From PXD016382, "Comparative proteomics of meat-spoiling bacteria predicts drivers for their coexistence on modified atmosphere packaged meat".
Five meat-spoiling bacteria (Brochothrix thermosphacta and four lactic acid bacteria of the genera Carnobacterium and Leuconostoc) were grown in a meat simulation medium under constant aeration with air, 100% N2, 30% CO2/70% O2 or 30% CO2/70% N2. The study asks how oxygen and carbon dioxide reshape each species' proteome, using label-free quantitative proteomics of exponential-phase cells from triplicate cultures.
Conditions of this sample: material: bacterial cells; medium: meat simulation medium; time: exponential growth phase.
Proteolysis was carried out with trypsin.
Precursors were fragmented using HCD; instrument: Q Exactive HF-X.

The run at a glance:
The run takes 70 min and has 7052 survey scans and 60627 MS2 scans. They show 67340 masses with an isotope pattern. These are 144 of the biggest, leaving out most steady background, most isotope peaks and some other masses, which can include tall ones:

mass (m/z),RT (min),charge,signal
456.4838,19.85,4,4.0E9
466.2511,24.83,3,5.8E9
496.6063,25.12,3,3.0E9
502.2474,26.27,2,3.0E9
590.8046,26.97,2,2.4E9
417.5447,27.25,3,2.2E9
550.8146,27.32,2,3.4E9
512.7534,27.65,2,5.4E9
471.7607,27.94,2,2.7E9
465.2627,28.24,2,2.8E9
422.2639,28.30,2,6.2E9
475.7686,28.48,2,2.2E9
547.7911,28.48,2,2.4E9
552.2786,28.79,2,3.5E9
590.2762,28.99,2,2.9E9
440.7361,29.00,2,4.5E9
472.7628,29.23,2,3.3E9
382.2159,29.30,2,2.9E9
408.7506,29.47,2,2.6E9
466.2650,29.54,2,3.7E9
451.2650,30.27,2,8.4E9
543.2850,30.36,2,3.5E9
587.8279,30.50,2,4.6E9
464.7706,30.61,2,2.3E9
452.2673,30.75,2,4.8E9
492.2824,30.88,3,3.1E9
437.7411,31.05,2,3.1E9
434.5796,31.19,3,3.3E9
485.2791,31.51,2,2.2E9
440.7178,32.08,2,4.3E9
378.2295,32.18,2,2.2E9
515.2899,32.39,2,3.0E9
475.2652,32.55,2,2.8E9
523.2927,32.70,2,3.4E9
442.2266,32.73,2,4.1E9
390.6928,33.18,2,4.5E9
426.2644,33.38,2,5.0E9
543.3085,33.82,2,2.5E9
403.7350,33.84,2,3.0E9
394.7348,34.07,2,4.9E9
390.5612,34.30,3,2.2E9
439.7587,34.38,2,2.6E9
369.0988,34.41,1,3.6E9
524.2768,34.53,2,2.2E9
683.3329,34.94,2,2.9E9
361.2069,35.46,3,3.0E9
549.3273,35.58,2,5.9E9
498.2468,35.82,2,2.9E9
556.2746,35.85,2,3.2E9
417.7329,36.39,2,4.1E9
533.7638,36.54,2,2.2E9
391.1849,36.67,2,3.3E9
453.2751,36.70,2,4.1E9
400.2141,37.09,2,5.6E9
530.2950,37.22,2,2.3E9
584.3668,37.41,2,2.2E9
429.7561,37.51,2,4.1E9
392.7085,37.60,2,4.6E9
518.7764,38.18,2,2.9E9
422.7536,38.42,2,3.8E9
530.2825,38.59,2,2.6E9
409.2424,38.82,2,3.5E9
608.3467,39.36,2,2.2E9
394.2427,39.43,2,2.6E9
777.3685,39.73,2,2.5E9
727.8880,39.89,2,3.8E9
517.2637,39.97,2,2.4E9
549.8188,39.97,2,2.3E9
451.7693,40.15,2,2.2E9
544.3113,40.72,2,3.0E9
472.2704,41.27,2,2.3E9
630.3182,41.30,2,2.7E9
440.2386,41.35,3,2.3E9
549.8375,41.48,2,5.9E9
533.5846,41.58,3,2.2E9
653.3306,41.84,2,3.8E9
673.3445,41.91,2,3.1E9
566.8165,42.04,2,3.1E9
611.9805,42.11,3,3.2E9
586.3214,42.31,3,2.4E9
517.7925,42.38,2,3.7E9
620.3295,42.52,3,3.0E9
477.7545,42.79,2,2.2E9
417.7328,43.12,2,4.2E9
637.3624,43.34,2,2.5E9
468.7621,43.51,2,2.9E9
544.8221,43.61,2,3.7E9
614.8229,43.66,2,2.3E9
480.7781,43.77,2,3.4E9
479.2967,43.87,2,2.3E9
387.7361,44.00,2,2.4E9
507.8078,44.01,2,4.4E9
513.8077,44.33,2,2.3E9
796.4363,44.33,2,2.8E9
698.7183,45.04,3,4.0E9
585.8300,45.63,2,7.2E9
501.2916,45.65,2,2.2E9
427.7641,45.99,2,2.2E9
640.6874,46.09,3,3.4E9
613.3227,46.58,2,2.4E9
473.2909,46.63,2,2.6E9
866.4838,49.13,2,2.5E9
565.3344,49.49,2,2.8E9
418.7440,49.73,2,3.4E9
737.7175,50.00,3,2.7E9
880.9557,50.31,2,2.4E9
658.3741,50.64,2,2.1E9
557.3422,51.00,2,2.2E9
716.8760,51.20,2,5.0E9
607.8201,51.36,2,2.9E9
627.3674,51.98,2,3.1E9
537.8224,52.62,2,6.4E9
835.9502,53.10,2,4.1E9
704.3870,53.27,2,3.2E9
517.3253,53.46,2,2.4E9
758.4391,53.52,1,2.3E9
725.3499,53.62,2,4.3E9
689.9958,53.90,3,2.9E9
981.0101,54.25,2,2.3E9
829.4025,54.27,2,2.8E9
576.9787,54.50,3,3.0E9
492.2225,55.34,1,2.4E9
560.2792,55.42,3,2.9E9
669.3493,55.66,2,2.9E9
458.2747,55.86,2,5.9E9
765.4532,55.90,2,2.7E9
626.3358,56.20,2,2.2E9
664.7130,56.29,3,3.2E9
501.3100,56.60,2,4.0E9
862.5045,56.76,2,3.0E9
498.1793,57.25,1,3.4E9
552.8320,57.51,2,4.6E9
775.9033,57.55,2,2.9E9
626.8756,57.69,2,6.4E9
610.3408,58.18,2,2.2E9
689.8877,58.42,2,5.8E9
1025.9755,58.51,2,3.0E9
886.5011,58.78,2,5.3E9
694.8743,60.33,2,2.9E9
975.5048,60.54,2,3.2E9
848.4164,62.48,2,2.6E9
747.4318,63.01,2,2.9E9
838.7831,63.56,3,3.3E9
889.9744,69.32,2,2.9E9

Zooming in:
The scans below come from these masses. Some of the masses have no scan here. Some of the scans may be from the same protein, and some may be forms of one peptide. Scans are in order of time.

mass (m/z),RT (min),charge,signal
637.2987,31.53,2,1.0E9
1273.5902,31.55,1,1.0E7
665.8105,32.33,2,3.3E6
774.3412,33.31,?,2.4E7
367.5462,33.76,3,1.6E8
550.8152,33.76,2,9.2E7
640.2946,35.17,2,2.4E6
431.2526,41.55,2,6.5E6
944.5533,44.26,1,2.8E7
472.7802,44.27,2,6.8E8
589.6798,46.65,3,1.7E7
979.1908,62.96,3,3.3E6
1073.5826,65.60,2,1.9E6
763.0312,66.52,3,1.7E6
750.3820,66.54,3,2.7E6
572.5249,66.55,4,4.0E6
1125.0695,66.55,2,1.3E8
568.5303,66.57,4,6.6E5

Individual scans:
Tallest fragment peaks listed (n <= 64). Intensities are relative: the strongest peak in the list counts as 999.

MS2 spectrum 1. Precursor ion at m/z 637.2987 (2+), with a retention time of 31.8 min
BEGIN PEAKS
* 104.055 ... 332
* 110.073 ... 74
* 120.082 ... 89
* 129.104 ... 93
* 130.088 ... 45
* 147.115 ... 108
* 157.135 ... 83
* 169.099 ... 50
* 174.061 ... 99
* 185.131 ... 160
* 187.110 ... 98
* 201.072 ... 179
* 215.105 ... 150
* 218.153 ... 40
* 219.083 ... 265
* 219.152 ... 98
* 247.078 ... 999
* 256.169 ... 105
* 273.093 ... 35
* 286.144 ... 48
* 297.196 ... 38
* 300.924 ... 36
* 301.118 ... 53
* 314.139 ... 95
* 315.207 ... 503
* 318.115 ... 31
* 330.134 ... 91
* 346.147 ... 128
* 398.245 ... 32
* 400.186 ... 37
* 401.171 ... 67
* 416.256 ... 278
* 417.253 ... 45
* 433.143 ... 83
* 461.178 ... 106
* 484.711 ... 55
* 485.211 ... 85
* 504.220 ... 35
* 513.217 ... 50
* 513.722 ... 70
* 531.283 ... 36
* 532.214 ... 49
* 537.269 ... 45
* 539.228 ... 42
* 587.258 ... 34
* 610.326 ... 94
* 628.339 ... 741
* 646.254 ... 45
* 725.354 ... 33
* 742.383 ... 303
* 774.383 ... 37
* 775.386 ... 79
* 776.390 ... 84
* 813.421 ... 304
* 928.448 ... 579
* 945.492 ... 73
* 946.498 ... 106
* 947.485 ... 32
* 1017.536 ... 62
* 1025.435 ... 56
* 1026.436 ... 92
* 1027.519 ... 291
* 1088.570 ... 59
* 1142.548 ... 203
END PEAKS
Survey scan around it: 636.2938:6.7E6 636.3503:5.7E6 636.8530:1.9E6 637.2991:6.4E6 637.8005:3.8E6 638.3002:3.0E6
Marked peaks:
| m/z | ion |
|---|---|
| 147.12 | y1 |
| 218.15 | y2 |
| 315.21 | y3 |
| 416.26 | y4 |
| 531.28 | y5 |
| 628.34 | y6 |
| 742.38 | y7 |
| 813.42 | y8 |
| 928.45 | y9 |
| 1027.52 | y10 |
| 1142.55 | y11 |
| 247.08 | b2 |
| 346.15 | b3 |
| 461.18 | b4 |
| 532.21 | b5 |
| 646.25 | b6 |
| 129.10 | y1-H2O |
| 130.09 | y1-NH3 |
| 297.20 | y3-H2O |
| 398.25 | y4-H2O |
| 610.33 | y6-H2O |
| 725.35 | y7-NH3 |
| 219.08 | a2 |
| 504.22 | a5 |
| 169.10 | PA internal |
| 187.11 | DV-CO internal |
| 215.11 | DV internal |
| 286.14 | VDA internal |
| 301.12 | DAN internal |
| 314.14 | PDT internal |
| 330.13 | DVD internal |
| 400.19 | VDAN internal |
| 401.17 | DVDA internal |
| 104.06 | imm(M) |
Interpretation: MDVDANPDTPAK - 99%
Protein: Thioredoxin (trxA, A0AB35FYL9)

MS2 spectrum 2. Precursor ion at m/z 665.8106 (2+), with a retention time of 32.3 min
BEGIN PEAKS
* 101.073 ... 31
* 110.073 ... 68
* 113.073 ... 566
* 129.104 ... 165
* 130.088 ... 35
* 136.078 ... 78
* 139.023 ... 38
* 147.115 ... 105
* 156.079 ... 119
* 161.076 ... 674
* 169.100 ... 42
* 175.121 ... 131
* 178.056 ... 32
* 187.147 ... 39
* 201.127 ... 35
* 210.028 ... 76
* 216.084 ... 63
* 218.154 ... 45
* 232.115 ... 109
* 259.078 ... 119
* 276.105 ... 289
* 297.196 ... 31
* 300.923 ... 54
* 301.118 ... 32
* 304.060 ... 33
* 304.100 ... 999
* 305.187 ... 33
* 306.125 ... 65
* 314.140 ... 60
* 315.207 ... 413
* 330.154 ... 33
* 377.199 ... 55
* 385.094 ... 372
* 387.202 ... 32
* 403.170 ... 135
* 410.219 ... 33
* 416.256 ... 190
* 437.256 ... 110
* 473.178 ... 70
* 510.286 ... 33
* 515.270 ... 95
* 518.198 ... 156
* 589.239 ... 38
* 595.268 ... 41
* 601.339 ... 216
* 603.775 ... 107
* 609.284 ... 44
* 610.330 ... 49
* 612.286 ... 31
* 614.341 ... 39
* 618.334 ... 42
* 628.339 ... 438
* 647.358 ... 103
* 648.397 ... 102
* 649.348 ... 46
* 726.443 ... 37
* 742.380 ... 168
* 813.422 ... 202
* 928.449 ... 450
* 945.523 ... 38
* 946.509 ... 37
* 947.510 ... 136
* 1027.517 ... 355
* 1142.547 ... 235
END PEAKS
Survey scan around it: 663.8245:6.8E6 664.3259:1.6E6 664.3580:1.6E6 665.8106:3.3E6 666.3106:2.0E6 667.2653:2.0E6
Against scan 1, this peptide measures about 57.02 Da heavier. The peaks in common include that scan's y3, y4, y6, y7, y8, y9, y10 and y11. Moved by the same mass: that scan's b2 to 304.10, b3 to 403.17, b4 to 518.20, b5 to 589.24.
Marked peaks:
| m/z | ion |
|---|---|
| 147.12 | y1 |
| 218.15 | y2 |
| 315.21 | y3 |
| 416.26 | y4 |
| 628.34 | y6 |
| 742.38 | y7 |
| 813.42 | y8 |
| 928.45 | y9 |
| 1027.52 | y10 |
| 1142.55 | y11 |
| 304.10 | b2 |
| 403.17 | b3 |
| 518.20 | b4 |
| 589.24 | b5 |
| 129.10 | y1-H2O |
| 130.09 | y1-NH3 |
| 201.13 | y2-NH3 |
| 297.20 | y3-H2O |
| 610.33 | y6-H2O |
| 161.08 | a1 |
| 276.11 | a2 |
| 169.10 | PA internal |
| 301.12 | DAN internal |
| 314.14 | PDT internal |
Interpretation: [Carbamidomethyl]-MDVDANPDTPAK - 85%
Protein: Thioredoxin (trxA, A0AB35FYL9)

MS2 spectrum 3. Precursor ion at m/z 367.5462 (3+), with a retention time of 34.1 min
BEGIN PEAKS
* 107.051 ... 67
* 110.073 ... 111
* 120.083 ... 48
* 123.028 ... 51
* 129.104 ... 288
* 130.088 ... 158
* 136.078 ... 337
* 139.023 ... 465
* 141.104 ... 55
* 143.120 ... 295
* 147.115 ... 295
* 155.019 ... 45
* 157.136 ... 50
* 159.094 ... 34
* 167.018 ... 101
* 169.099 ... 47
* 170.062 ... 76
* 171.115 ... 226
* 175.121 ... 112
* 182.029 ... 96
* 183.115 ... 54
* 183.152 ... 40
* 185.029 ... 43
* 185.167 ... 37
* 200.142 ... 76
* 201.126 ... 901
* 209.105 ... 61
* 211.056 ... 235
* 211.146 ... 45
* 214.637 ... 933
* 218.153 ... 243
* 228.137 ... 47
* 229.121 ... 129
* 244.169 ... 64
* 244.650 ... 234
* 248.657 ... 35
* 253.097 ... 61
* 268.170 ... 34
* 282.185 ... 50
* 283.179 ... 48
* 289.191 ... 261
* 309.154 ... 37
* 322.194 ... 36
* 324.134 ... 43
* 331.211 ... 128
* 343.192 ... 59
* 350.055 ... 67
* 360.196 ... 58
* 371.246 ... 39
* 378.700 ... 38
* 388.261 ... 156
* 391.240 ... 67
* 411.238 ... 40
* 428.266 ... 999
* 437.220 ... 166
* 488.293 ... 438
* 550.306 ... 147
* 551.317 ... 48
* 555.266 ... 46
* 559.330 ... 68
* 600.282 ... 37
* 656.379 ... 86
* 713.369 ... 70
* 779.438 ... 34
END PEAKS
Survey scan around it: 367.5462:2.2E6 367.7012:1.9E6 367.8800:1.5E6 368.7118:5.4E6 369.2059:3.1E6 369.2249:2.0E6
Marked peaks:
| m/z | ion |
|---|---|
| 147.12 | y1 |
| 218.15 | y2 |
| 289.19 | y3 |
| 388.26 | y4 |
| 779.44 | y7 |
| 322.19 | b3 |
| 437.22 | b4 |
| 550.31 | b5 |
| 713.37 | b6 |
| 129.10 | y1-H2O |
| 130.09 | y1-NH3 |
| 200.14 | y2-H2O |
| 201.13 | y2-NH3 |
| 157.14 | a2 |
| 324.13 | AHD internal |
| 110.07 | imm(H) |
| 136.08 | imm(Y) |
Interpretation: LAHDLYVAAK - 99%
Protein: Probable transcriptional regulatory protein KII88_03660 (KII88_03660, A0AB35FYU7)

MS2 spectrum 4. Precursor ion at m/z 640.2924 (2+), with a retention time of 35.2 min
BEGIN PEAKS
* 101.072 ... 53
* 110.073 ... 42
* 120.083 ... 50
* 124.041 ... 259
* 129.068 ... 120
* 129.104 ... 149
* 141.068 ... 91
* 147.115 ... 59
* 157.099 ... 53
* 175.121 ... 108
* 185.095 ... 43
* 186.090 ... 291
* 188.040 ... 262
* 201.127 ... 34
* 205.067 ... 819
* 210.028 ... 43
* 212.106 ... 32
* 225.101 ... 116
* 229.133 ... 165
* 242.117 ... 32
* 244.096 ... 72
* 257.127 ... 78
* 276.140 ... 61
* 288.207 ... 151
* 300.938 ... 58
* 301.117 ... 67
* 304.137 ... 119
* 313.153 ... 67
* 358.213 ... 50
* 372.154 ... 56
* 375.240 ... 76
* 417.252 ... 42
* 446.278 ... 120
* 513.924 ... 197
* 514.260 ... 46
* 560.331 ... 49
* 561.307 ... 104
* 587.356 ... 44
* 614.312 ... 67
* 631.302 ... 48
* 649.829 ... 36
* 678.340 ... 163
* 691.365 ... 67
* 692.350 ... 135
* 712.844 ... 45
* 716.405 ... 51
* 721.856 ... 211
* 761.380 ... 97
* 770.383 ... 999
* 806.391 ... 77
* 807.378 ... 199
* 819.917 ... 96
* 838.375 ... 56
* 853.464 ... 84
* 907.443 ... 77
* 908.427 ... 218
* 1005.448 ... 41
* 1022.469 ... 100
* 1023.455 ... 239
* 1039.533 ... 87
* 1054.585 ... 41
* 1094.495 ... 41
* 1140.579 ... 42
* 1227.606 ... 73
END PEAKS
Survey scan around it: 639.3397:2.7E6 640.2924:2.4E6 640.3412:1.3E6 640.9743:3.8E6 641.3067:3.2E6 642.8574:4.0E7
Marked peaks:
| m/z | ion |
|---|---|
| 175.12 | y1 |
| 288.21 | y2 |
| 375.24 | y3 |
| 446.28 | y4 |
| 561.31 | y5 |
| 692.35 | y6 |
| 807.38 | y7 |
| 908.43 | y8 |
| 1023.46 | y9 |
| 1094.50 | y10 |
| 129.07 | b2 |
| 186.09 | b3 |
| 257.13 | b4 |
| 372.15 | b5 |
| 358.21 | y3-NH3 |
| 1005.45 | y9-H2O |
| 101.07 | a2 |
| 229.13 | a4 |
| 244.10 | GAD internal |
| 301.12 | GGAD internal |
Interpretation: AGGADTDMN[Deamidated]ASLR - 98%
Protein: Probable transcriptional regulatory protein KII88_03660 (KII88_03660, A0AB35FYU7)

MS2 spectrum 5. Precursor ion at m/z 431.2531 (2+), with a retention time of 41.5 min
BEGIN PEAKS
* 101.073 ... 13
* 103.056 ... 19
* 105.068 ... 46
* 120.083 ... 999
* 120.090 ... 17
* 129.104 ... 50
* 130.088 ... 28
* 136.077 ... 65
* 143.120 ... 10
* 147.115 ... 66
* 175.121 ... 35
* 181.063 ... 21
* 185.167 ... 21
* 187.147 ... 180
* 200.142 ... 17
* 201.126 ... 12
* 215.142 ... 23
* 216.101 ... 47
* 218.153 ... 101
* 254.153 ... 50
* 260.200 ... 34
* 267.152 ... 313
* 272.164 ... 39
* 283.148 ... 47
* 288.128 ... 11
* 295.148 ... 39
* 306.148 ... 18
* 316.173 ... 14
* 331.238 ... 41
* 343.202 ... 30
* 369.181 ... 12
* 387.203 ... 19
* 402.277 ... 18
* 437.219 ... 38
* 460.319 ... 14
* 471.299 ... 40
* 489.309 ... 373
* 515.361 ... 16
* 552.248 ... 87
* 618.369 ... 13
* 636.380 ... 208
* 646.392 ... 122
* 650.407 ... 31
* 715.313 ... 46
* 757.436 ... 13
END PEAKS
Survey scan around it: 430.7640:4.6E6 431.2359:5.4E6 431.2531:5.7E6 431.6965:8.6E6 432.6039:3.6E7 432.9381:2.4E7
Marked peaks:
| m/z | ion |
|---|---|
| 147.12 | y1 |
| 260.20 | y2 |
| 331.24 | y3 |
| 402.28 | y4 |
| 515.36 | y5 |
| 216.10 | b2 |
| 129.10 | y1-H2O |
| 130.09 | y1-NH3 |
| 757.44 | y7-NH3 |
| 101.07 | imm(Q) |
Interpretation: SQMLAALK - 90%
Protein: Bacteriocin export ABC transporter (KII88_04025, A0AB35FYL6)

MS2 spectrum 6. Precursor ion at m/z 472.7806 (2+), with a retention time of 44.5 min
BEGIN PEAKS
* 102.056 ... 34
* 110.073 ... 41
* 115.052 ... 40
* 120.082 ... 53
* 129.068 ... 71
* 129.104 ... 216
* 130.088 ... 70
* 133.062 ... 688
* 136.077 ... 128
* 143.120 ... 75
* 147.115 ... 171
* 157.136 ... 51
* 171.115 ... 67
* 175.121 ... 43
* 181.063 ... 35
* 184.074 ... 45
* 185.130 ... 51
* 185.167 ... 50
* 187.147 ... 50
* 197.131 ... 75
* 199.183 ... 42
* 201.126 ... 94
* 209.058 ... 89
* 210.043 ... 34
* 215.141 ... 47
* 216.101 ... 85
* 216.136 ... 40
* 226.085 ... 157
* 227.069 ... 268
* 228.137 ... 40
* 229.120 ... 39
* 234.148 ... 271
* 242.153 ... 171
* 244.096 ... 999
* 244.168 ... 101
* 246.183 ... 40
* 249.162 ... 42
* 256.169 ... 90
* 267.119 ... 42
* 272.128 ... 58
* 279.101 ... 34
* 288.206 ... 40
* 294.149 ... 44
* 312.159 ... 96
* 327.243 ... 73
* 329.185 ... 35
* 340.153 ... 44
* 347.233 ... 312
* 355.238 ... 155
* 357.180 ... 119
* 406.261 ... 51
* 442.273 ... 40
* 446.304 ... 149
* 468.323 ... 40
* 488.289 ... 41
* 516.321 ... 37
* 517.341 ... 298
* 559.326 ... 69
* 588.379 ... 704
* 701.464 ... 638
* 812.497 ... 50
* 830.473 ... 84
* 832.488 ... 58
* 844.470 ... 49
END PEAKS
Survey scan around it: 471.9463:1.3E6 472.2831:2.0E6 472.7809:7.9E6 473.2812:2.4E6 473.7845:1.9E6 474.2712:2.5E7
Marked peaks:
| m/z | ion |
|---|---|
| 147.12 | y1 |
| 234.15 | y2 |
| 347.23 | y3 |
| 446.30 | y4 |
| 517.34 | y5 |
| 588.38 | y6 |
| 701.46 | y7 |
| 244.10 | b2 |
| 357.18 | b3 |
| 129.10 | y1-H2O |
| 130.09 | y1-NH3 |
| 216.14 | y2-H2O |
| 215.14 | y4-NH3²⁺ |
| 812.50 | y8-NH3 |
| 406.26 | y8-H2O²⁺ |
| 226.09 | b2-H2O |
| 227.07 | b2-NH3 |
| 340.15 | b3-NH3 |
| 216.10 | a2 |
| 329.19 | a3 |
| 143.12 | AV-CO internal |
| 157.14 | LA-CO internal |
| 171.12 | AV internal |
| 185.13 | LA internal |
| 201.13 | LS internal |
| 242.15 | QL internal |
| 256.17 | LAA internal |
| 355.24 | LAAV internal |
Interpretation: DQLAAVLSK - 99%
Protein: Thioredoxin (trxA, A0AB35FYL9)

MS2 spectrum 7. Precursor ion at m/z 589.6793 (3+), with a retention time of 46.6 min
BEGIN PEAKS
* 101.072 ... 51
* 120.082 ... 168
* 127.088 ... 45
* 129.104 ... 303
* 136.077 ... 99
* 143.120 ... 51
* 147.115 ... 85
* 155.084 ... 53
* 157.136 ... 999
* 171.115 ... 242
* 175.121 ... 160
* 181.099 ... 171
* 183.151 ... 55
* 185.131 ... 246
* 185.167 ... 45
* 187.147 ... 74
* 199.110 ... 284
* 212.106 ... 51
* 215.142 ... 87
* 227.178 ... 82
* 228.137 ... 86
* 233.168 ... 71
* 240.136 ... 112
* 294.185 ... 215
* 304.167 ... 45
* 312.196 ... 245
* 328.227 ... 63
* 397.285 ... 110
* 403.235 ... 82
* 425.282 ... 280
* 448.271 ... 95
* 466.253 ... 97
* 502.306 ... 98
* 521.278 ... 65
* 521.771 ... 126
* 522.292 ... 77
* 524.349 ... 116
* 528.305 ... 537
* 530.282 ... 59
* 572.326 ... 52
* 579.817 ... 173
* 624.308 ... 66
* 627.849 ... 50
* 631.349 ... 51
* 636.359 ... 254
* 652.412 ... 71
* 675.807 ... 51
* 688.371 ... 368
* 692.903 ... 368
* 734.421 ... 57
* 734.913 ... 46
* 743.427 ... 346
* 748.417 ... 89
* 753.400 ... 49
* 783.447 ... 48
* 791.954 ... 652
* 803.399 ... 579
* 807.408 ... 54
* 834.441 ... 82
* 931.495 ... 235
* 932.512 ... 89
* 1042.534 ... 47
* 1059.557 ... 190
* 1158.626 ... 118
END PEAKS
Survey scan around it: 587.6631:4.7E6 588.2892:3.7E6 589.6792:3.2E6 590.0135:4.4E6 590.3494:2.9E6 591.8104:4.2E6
Marked peaks:
| m/z | ion |
|---|---|
| 175.12 | y1 |
| 304.17 | y2 |
| 403.24 | y3 |
| 502.31 | y4 |
| 631.35 | y5 |
| 688.37 | y6 |
| 803.40 | y7 |
| 931.50 | y8 |
| 466.25 | y8²⁺ |
| 1059.56 | y9 |
| 530.28 | y9²⁺ |
| 1158.63 | y10 |
| 579.82 | y10²⁺ |
| 636.36 | y11²⁺ |
| 692.90 | y12²⁺ |
| 743.43 | y13²⁺ |
| 791.95 | y14²⁺ |
| 528.31 | y14³⁺ |
| 185.13 | b2 |
| 1042.53 | y9-NH3 |
| 521.28 | y9-H2O²⁺ |
| 521.77 | y9-NH3²⁺ |
| 627.85 | y11-NH3²⁺ |
| 734.42 | y13-H2O²⁺ |
| 734.91 | y13-NH3²⁺ |
| 783.45 | y14-NH3²⁺ |
| 157.14 | a2 |
| 171.12 | PT-CO internal |
| 181.10 | PT-H2O internal |
| 187.15 | TL-CO internal |
| 199.11 | PT internal |
| 215.14 | TL internal |
| 227.18 | LL internal |
| 228.14 | VQ internal |
| 294.19 | IPT-H2O internal |
| 312.20 | IPT internal |
| 328.23 | TLL internal |
| 425.28 | IPTL internal |
| 524.35 | PTLLV internal |
| 652.41 | PTLLVQ internal |
| 101.07 | imm(Q) |
Interpretation: AIPTLLVQKDGEVVER - 99%
Protein: Thioredoxin (trxA, A0AB35FYL9) (or a close relative)

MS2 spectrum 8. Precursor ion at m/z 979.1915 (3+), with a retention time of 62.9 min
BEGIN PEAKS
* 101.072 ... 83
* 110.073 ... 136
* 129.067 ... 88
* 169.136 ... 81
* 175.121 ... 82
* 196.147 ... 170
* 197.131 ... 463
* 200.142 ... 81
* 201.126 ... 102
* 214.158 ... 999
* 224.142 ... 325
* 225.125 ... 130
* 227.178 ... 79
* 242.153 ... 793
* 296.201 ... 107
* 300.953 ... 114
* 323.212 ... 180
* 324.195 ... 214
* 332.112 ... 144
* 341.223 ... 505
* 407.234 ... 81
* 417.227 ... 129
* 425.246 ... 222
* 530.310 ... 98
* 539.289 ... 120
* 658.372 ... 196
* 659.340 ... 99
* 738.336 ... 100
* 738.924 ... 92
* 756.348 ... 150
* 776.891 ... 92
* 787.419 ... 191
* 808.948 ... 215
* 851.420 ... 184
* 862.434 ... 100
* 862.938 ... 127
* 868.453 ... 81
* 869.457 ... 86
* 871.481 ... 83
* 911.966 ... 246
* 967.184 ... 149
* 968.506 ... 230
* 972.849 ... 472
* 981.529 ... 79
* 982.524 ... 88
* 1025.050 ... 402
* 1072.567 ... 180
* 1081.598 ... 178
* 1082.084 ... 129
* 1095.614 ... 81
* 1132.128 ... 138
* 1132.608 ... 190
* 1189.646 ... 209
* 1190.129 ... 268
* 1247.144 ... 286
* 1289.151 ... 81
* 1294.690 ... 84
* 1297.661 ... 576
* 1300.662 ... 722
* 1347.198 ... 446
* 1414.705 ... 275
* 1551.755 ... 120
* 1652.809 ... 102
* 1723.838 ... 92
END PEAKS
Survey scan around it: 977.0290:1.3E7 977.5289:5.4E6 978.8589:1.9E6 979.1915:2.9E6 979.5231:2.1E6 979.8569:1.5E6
Marked peaks:
| m/z | ion |
|---|---|
| 175.12 | y1 |
| 417.23 | y3 |
| 530.31 | y4 |
| 658.37 | y5 |
| 787.42 | y6 |
| 1072.57 | y8 |
| 1300.66 | y10 |
| 1414.71 | y11 |
| 1551.76 | y12 |
| 1652.81 | y13 |
| 1723.84 | y14 |
| 862.43 | y14²⁺ |
| 911.97 | y15²⁺ |
| 968.51 | y16²⁺ |
| 1025.05 | y17²⁺ |
| 1081.60 | y18²⁺ |
| 1132.13 | y19²⁺ |
| 1247.14 | y21²⁺ |
| 1297.66 | y22²⁺ |
| 1347.20 | y23²⁺ |
| 242.15 | b2 |
| 341.22 | b3 |
| 981.53 | b18²⁺ |
| 1289.15 | y22-NH3²⁺ |
| 224.14 | b2-H2O |
| 225.13 | b2-NH3 |
| 323.21 | b3-H2O |
| 324.20 | b3-NH3 |
| 425.25 | b4-NH3 |
| 539.29 | b5-H2O |
| 756.35 | b7-NH3 |
| 868.45 | b8-H2O |
| 982.52 | b9-NH3 |
| 1095.61 | b10-NH3 |
| 808.95 | b15-H2O²⁺ |
| 101.07 | a1 |
| 214.16 | a2 |
| 972.85 | precursor-H2O³⁺ |
| 201.13 | VT internal |
| 227.18 | IL internal |
| 332.11 | TDD internal |
| 110.07 | imm(H) |
| 862.94 | y14²⁺ iso1 |
| 869.46 | b8-H2O iso1 |
Interpretation: QLVTDDTILIVATHNPMVWEQLNQR picked at isotope +1 - 99%
Protein: Bacteriocin export ABC transporter (KII88_04025, A0AB35FYL6)

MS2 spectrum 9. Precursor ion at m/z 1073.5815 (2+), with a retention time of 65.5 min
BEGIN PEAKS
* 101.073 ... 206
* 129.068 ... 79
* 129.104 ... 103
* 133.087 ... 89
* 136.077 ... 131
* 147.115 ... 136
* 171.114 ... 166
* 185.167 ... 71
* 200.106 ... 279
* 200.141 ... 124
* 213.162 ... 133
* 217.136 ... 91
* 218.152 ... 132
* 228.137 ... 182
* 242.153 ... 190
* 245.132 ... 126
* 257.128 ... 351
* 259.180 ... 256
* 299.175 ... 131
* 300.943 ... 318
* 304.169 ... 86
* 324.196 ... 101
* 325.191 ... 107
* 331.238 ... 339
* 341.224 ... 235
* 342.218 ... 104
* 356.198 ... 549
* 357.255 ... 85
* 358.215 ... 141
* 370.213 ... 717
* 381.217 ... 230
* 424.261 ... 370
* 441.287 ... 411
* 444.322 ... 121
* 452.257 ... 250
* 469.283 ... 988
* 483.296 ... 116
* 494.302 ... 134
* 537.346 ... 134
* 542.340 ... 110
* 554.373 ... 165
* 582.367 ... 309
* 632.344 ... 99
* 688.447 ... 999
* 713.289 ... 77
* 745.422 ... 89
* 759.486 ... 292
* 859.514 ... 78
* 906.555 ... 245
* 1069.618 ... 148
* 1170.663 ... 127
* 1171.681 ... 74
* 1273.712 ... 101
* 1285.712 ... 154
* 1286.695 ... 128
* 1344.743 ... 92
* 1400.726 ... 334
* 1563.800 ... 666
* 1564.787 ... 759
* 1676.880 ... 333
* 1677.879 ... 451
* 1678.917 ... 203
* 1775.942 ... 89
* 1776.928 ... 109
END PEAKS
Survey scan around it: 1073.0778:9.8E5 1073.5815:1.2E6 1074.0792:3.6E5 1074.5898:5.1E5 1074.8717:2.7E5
Marked peaks: no assignments
Interpretation: none found

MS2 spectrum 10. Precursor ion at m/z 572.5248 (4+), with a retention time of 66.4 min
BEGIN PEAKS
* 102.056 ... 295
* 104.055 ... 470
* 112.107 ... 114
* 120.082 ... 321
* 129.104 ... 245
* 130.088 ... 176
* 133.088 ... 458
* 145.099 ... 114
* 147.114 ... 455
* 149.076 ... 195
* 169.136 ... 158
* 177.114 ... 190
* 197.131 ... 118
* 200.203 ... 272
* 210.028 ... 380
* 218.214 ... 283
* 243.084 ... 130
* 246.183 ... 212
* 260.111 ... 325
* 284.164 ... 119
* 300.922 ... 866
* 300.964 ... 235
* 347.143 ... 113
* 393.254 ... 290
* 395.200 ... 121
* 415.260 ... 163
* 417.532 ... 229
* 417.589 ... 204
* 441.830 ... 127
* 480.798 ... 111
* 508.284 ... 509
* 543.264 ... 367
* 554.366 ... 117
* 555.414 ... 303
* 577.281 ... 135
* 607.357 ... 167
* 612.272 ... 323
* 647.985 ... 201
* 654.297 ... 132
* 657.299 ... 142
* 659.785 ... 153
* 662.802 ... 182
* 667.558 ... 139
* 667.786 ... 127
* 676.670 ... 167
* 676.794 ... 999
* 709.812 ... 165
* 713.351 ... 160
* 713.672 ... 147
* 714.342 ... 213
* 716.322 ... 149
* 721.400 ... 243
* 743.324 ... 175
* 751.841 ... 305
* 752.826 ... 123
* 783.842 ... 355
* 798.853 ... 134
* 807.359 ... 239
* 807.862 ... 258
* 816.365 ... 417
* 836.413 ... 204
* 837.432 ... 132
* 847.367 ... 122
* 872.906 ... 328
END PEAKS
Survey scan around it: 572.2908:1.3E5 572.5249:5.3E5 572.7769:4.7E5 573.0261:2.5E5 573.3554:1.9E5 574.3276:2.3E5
Marked peaks:
| m/z | ion |
|---|---|
| 147.11 | y1 |
| 246.18 | y2 |
| 393.25 | y3 |
| 197.13 | y3²⁺ |
| 508.28 | y4 |
| 607.36 | y5 |
| 721.40 | y6 |
| 836.41 | y7 |
| 659.79 | y11²⁺ |
| 716.32 | y12²⁺ |
| 751.84 | y13²⁺ |
| 816.37 | y14²⁺ |
| 872.91 | y15²⁺ |
| 260.11 | b2 |
| 347.14 | b3 |
| 543.26 | b5 |
| 129.10 | y1-H2O |
| 130.09 | y1-NH3 |
| 743.32 | y13-NH3²⁺ |
| 807.36 | y14-H2O²⁺ |
| 807.86 | y14-NH3²⁺ |
| 243.08 | b2-NH3 |
| 284.16 | SPV internal |
| 102.06 | imm(E) |
| 104.06 | imm(M) |
| 120.08 | imm(F) |
Interpretation: MQSPVLEALSEEVDNVDFVK, carrying a calcium ion in place of two protons (+37.947 Da) at an undetermined site - 90%
Protein: Thioredoxin (trxA, A0AB35FYL9)

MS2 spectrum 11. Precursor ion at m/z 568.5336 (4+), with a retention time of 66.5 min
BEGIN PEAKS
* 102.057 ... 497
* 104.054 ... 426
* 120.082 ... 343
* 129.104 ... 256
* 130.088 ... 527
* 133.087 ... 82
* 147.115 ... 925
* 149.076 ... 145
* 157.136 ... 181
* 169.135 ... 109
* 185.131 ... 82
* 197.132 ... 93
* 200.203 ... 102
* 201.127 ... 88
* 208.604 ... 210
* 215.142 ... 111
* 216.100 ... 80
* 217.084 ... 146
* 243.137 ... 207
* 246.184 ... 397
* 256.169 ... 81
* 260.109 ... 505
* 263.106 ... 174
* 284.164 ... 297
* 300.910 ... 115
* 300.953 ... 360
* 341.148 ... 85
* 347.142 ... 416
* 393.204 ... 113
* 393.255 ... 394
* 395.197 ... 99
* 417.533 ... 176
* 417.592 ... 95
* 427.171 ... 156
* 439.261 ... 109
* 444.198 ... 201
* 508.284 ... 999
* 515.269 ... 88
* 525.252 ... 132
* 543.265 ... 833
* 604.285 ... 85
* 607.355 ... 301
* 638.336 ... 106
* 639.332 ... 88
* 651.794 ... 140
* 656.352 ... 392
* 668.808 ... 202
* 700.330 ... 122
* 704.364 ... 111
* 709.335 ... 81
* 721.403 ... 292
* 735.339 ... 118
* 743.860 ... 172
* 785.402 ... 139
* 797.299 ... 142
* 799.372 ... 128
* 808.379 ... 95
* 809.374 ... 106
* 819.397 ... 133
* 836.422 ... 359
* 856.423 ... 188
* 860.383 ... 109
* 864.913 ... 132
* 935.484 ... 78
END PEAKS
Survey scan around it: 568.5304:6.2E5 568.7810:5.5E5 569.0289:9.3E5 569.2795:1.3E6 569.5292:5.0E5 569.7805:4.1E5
Relative to scan 10, this peptide measures about 15.96 Da lighter. Recurring here: scan 10's y1, y2, y3, y3²⁺, y4, y5, y6 and y7. Shifted by that mass, divided by the ion's charge: that scan's y11²⁺ to 651.79, y13²⁺ to 743.86, y14²⁺ to 808.38, y15²⁺ to 864.91.
Marked peaks:
| m/z | ion |
|---|---|
| 147.12 | y1 |
| 246.18 | y2 |
| 393.26 | y3 |
| 197.13 | y3²⁺ |
| 508.28 | y4 |
| 607.36 | y5 |
| 721.40 | y6 |
| 836.42 | y7 |
| 935.48 | y8 |
| 651.79 | y11²⁺ |
| 743.86 | y13²⁺ |
| 808.38 | y14²⁺ |
| 864.91 | y15²⁺ |
| 260.11 | b2 |
| 347.14 | b3 |
| 444.20 | b4 |
| 543.27 | b5 |
| 656.35 | b6 |
| 785.40 | b7 |
| 856.42 | b8 |
| 129.10 | y1-H2O |
| 130.09 | y1-NH3 |
| 704.36 | y6-NH3 |
| 819.40 | y7-NH3 |
| 735.34 | y13-NH3²⁺ |
| 799.37 | y14-H2O²⁺ |
| 427.17 | b4-NH3 |
| 525.25 | b5-H2O |
| 638.34 | b6-H2O |
| 639.33 | b6-NH3 |
| 515.27 | a5 |
| 157.14 | AL-CO internal |
| 185.13 | AL internal |
| 201.13 | LS internal |
| 215.14 | LE-CO internal |
| 216.10 | QS internal |
| 243.14 | LE internal |
| 263.11 | DF internal |
| 284.16 | SPV internal |
| 439.26 | PVLE internal |
| 102.06 | imm(E) |
| 104.05 | imm(M) |
| 120.08 | imm(F) |
Interpretation: MQSPVLEALSEEVDNVDFVK with a sodium ion in place of a proton (+21.982 Da); the site is not settled - 90%
Protein: Thioredoxin (trxA, A0AB35FYL9)

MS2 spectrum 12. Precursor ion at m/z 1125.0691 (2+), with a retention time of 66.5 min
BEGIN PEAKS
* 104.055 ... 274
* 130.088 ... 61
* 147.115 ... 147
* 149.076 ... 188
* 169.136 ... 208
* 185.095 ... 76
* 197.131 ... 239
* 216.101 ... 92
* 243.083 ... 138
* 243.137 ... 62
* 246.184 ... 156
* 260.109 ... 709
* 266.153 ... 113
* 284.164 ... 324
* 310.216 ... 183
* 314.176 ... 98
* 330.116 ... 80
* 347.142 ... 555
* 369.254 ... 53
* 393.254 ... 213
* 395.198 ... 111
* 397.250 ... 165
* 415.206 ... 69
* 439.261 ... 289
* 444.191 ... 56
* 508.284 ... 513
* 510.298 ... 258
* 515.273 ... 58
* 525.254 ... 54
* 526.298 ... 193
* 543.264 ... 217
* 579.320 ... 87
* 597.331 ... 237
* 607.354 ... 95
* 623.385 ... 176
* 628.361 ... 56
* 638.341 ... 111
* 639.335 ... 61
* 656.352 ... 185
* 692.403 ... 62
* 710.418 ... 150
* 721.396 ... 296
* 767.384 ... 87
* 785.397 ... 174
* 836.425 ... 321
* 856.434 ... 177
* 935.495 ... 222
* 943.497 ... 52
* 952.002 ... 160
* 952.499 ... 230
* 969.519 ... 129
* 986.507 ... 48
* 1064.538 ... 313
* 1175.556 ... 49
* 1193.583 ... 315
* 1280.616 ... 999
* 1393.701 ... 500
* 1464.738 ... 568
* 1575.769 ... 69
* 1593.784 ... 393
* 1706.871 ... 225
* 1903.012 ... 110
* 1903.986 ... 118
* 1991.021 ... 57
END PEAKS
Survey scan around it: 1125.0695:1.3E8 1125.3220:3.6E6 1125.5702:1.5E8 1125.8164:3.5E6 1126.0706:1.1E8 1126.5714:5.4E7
Against scan 11, this peptide measures about 21.98 Da lighter. Recurring here: scan 11's y1, y2, y3, y4, y5, y6, y7 and y8.
Marked peaks:
| m/z | ion |
|---|---|
| 147.12 | y1 |
| 246.18 | y2 |
| 393.25 | y3 |
| 508.28 | y4 |
| 607.35 | y5 |
| 721.40 | y6 |
| 836.43 | y7 |
| 935.50 | y8 |
| 1064.54 | y9 |
| 1193.58 | y10 |
| 1280.62 | y11 |
| 1393.70 | y12 |
| 1464.74 | y13 |
| 1593.78 | y14 |
| 1706.87 | y15 |
| 952.00 | y17²⁺ |
| 260.11 | b2 |
| 347.14 | b3 |
| 543.26 | b5 |
| 656.35 | b6 |
| 785.40 | b7 |
| 856.43 | b8 |
| 969.52 | b9 |
| 130.09 | y1-NH3 |
| 1575.77 | y14-H2O |
| 986.51 | y18-H2O²⁺ |
| 243.08 | b2-NH3 |
| 330.12 | b3-NH3 |
| 525.25 | b5-H2O |
| 638.34 | b6-H2O |
| 767.38 | b7-H2O |
| 952.50 | b9-NH3 |
| 515.27 | a5 |
| 628.36 | a6 |
| 169.14 | PV-CO internal |
| 185.10 | SP internal |
| 197.13 | PV internal |
| 216.10 | QS internal |
| 243.14 | LE internal |
| 266.15 | SPV-H2O internal |
| 284.16 | SPV internal |
| 310.22 | PVL internal |
| 314.18 | LEA internal |
| 397.25 | SPVL internal |
| 439.26 | PVLE internal |
| 510.30 | PVLEA internal |
| 623.39 | PVLEAL internal |
| 104.06 | imm(M) |
Interpretation: MQSPVLEALSEEVDNVDFVK - 99%
Protein: Thioredoxin (trxA, A0AB35FYL9)

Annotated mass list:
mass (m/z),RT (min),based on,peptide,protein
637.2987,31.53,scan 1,MDVDANPDTPAK,trxA
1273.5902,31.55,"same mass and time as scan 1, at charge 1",MDVDANPDTPAK,trxA
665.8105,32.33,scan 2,[Carbamidomethyl]-MDVDANPDTPAK,trxA
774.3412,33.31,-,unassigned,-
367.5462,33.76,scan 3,LAHDLYVAAK,Probable transcriptional regulatory protein KII88_03660 (A0AB35FYU7)
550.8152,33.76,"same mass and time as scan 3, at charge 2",LAHDLYVAAK,Probable transcriptional regulatory protein KII88_03660 (A0AB35FYU7)
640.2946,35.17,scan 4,AGGADTDMN[Deamidated]ASLR,Probable transcriptional regulatory protein KII88_03660 (A0AB35FYU7)
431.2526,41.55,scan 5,SQMLAALK,Bacteriocin export ABC transporter (A0AB35FYL6)
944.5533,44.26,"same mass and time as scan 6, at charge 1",DQLAAVLSK,trxA
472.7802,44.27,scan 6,DQLAAVLSK,trxA
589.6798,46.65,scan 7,AIPTLLVQKDGEVVER,trxA (or a close relative)
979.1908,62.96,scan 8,QLVTDDTILIVATHNPMVWEQLNQR picked at isotope +1,Bacteriocin export ABC transporter (A0AB35FYL6)
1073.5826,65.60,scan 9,unassigned,-
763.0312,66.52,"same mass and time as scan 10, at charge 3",MQSPVLEALSEEVDNVDFVK with a calcium ion in place of two protons (+37.947 Da); the site is not settled,trxA
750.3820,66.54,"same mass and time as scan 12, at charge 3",MQSPVLEALSEEVDNVDFVK,trxA
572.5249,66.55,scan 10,"MQSPVLEALSEEVDNVDFVK, carrying a calcium ion in place of two protons (+37.947 Da) at an undetermined site",trxA
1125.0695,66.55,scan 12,MQSPVLEALSEEVDNVDFVK,trxA
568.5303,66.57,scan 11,"MQSPVLEALSEEVDNVDFVK and a sodium ion in place of a proton (+21.982 Da), position not fixed by the fragments",trxA

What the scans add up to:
- Scans 1, 2, 6, 7, 10, 11 and 12: 4 peptides of Thioredoxin (trxA, A0AB35FYL9). These scans cover residues 34-65, 70-85 and 93-101 of its 104 residues. 1 of the peptides could also come from a close relative.
- Scans 3 and 4: 2 peptides of Probable transcriptional regulatory protein KII88_03660 (KII88_03660, A0AB35FYU7). These scans cover residues 28-50 of its 240 residues.
- Scans 5 and 8: 2 peptides of Bacteriocin export ABC transporter (KII88_04025, A0AB35FYL6). These scans cover residues 113-120 and 179-203 of its 207 residues.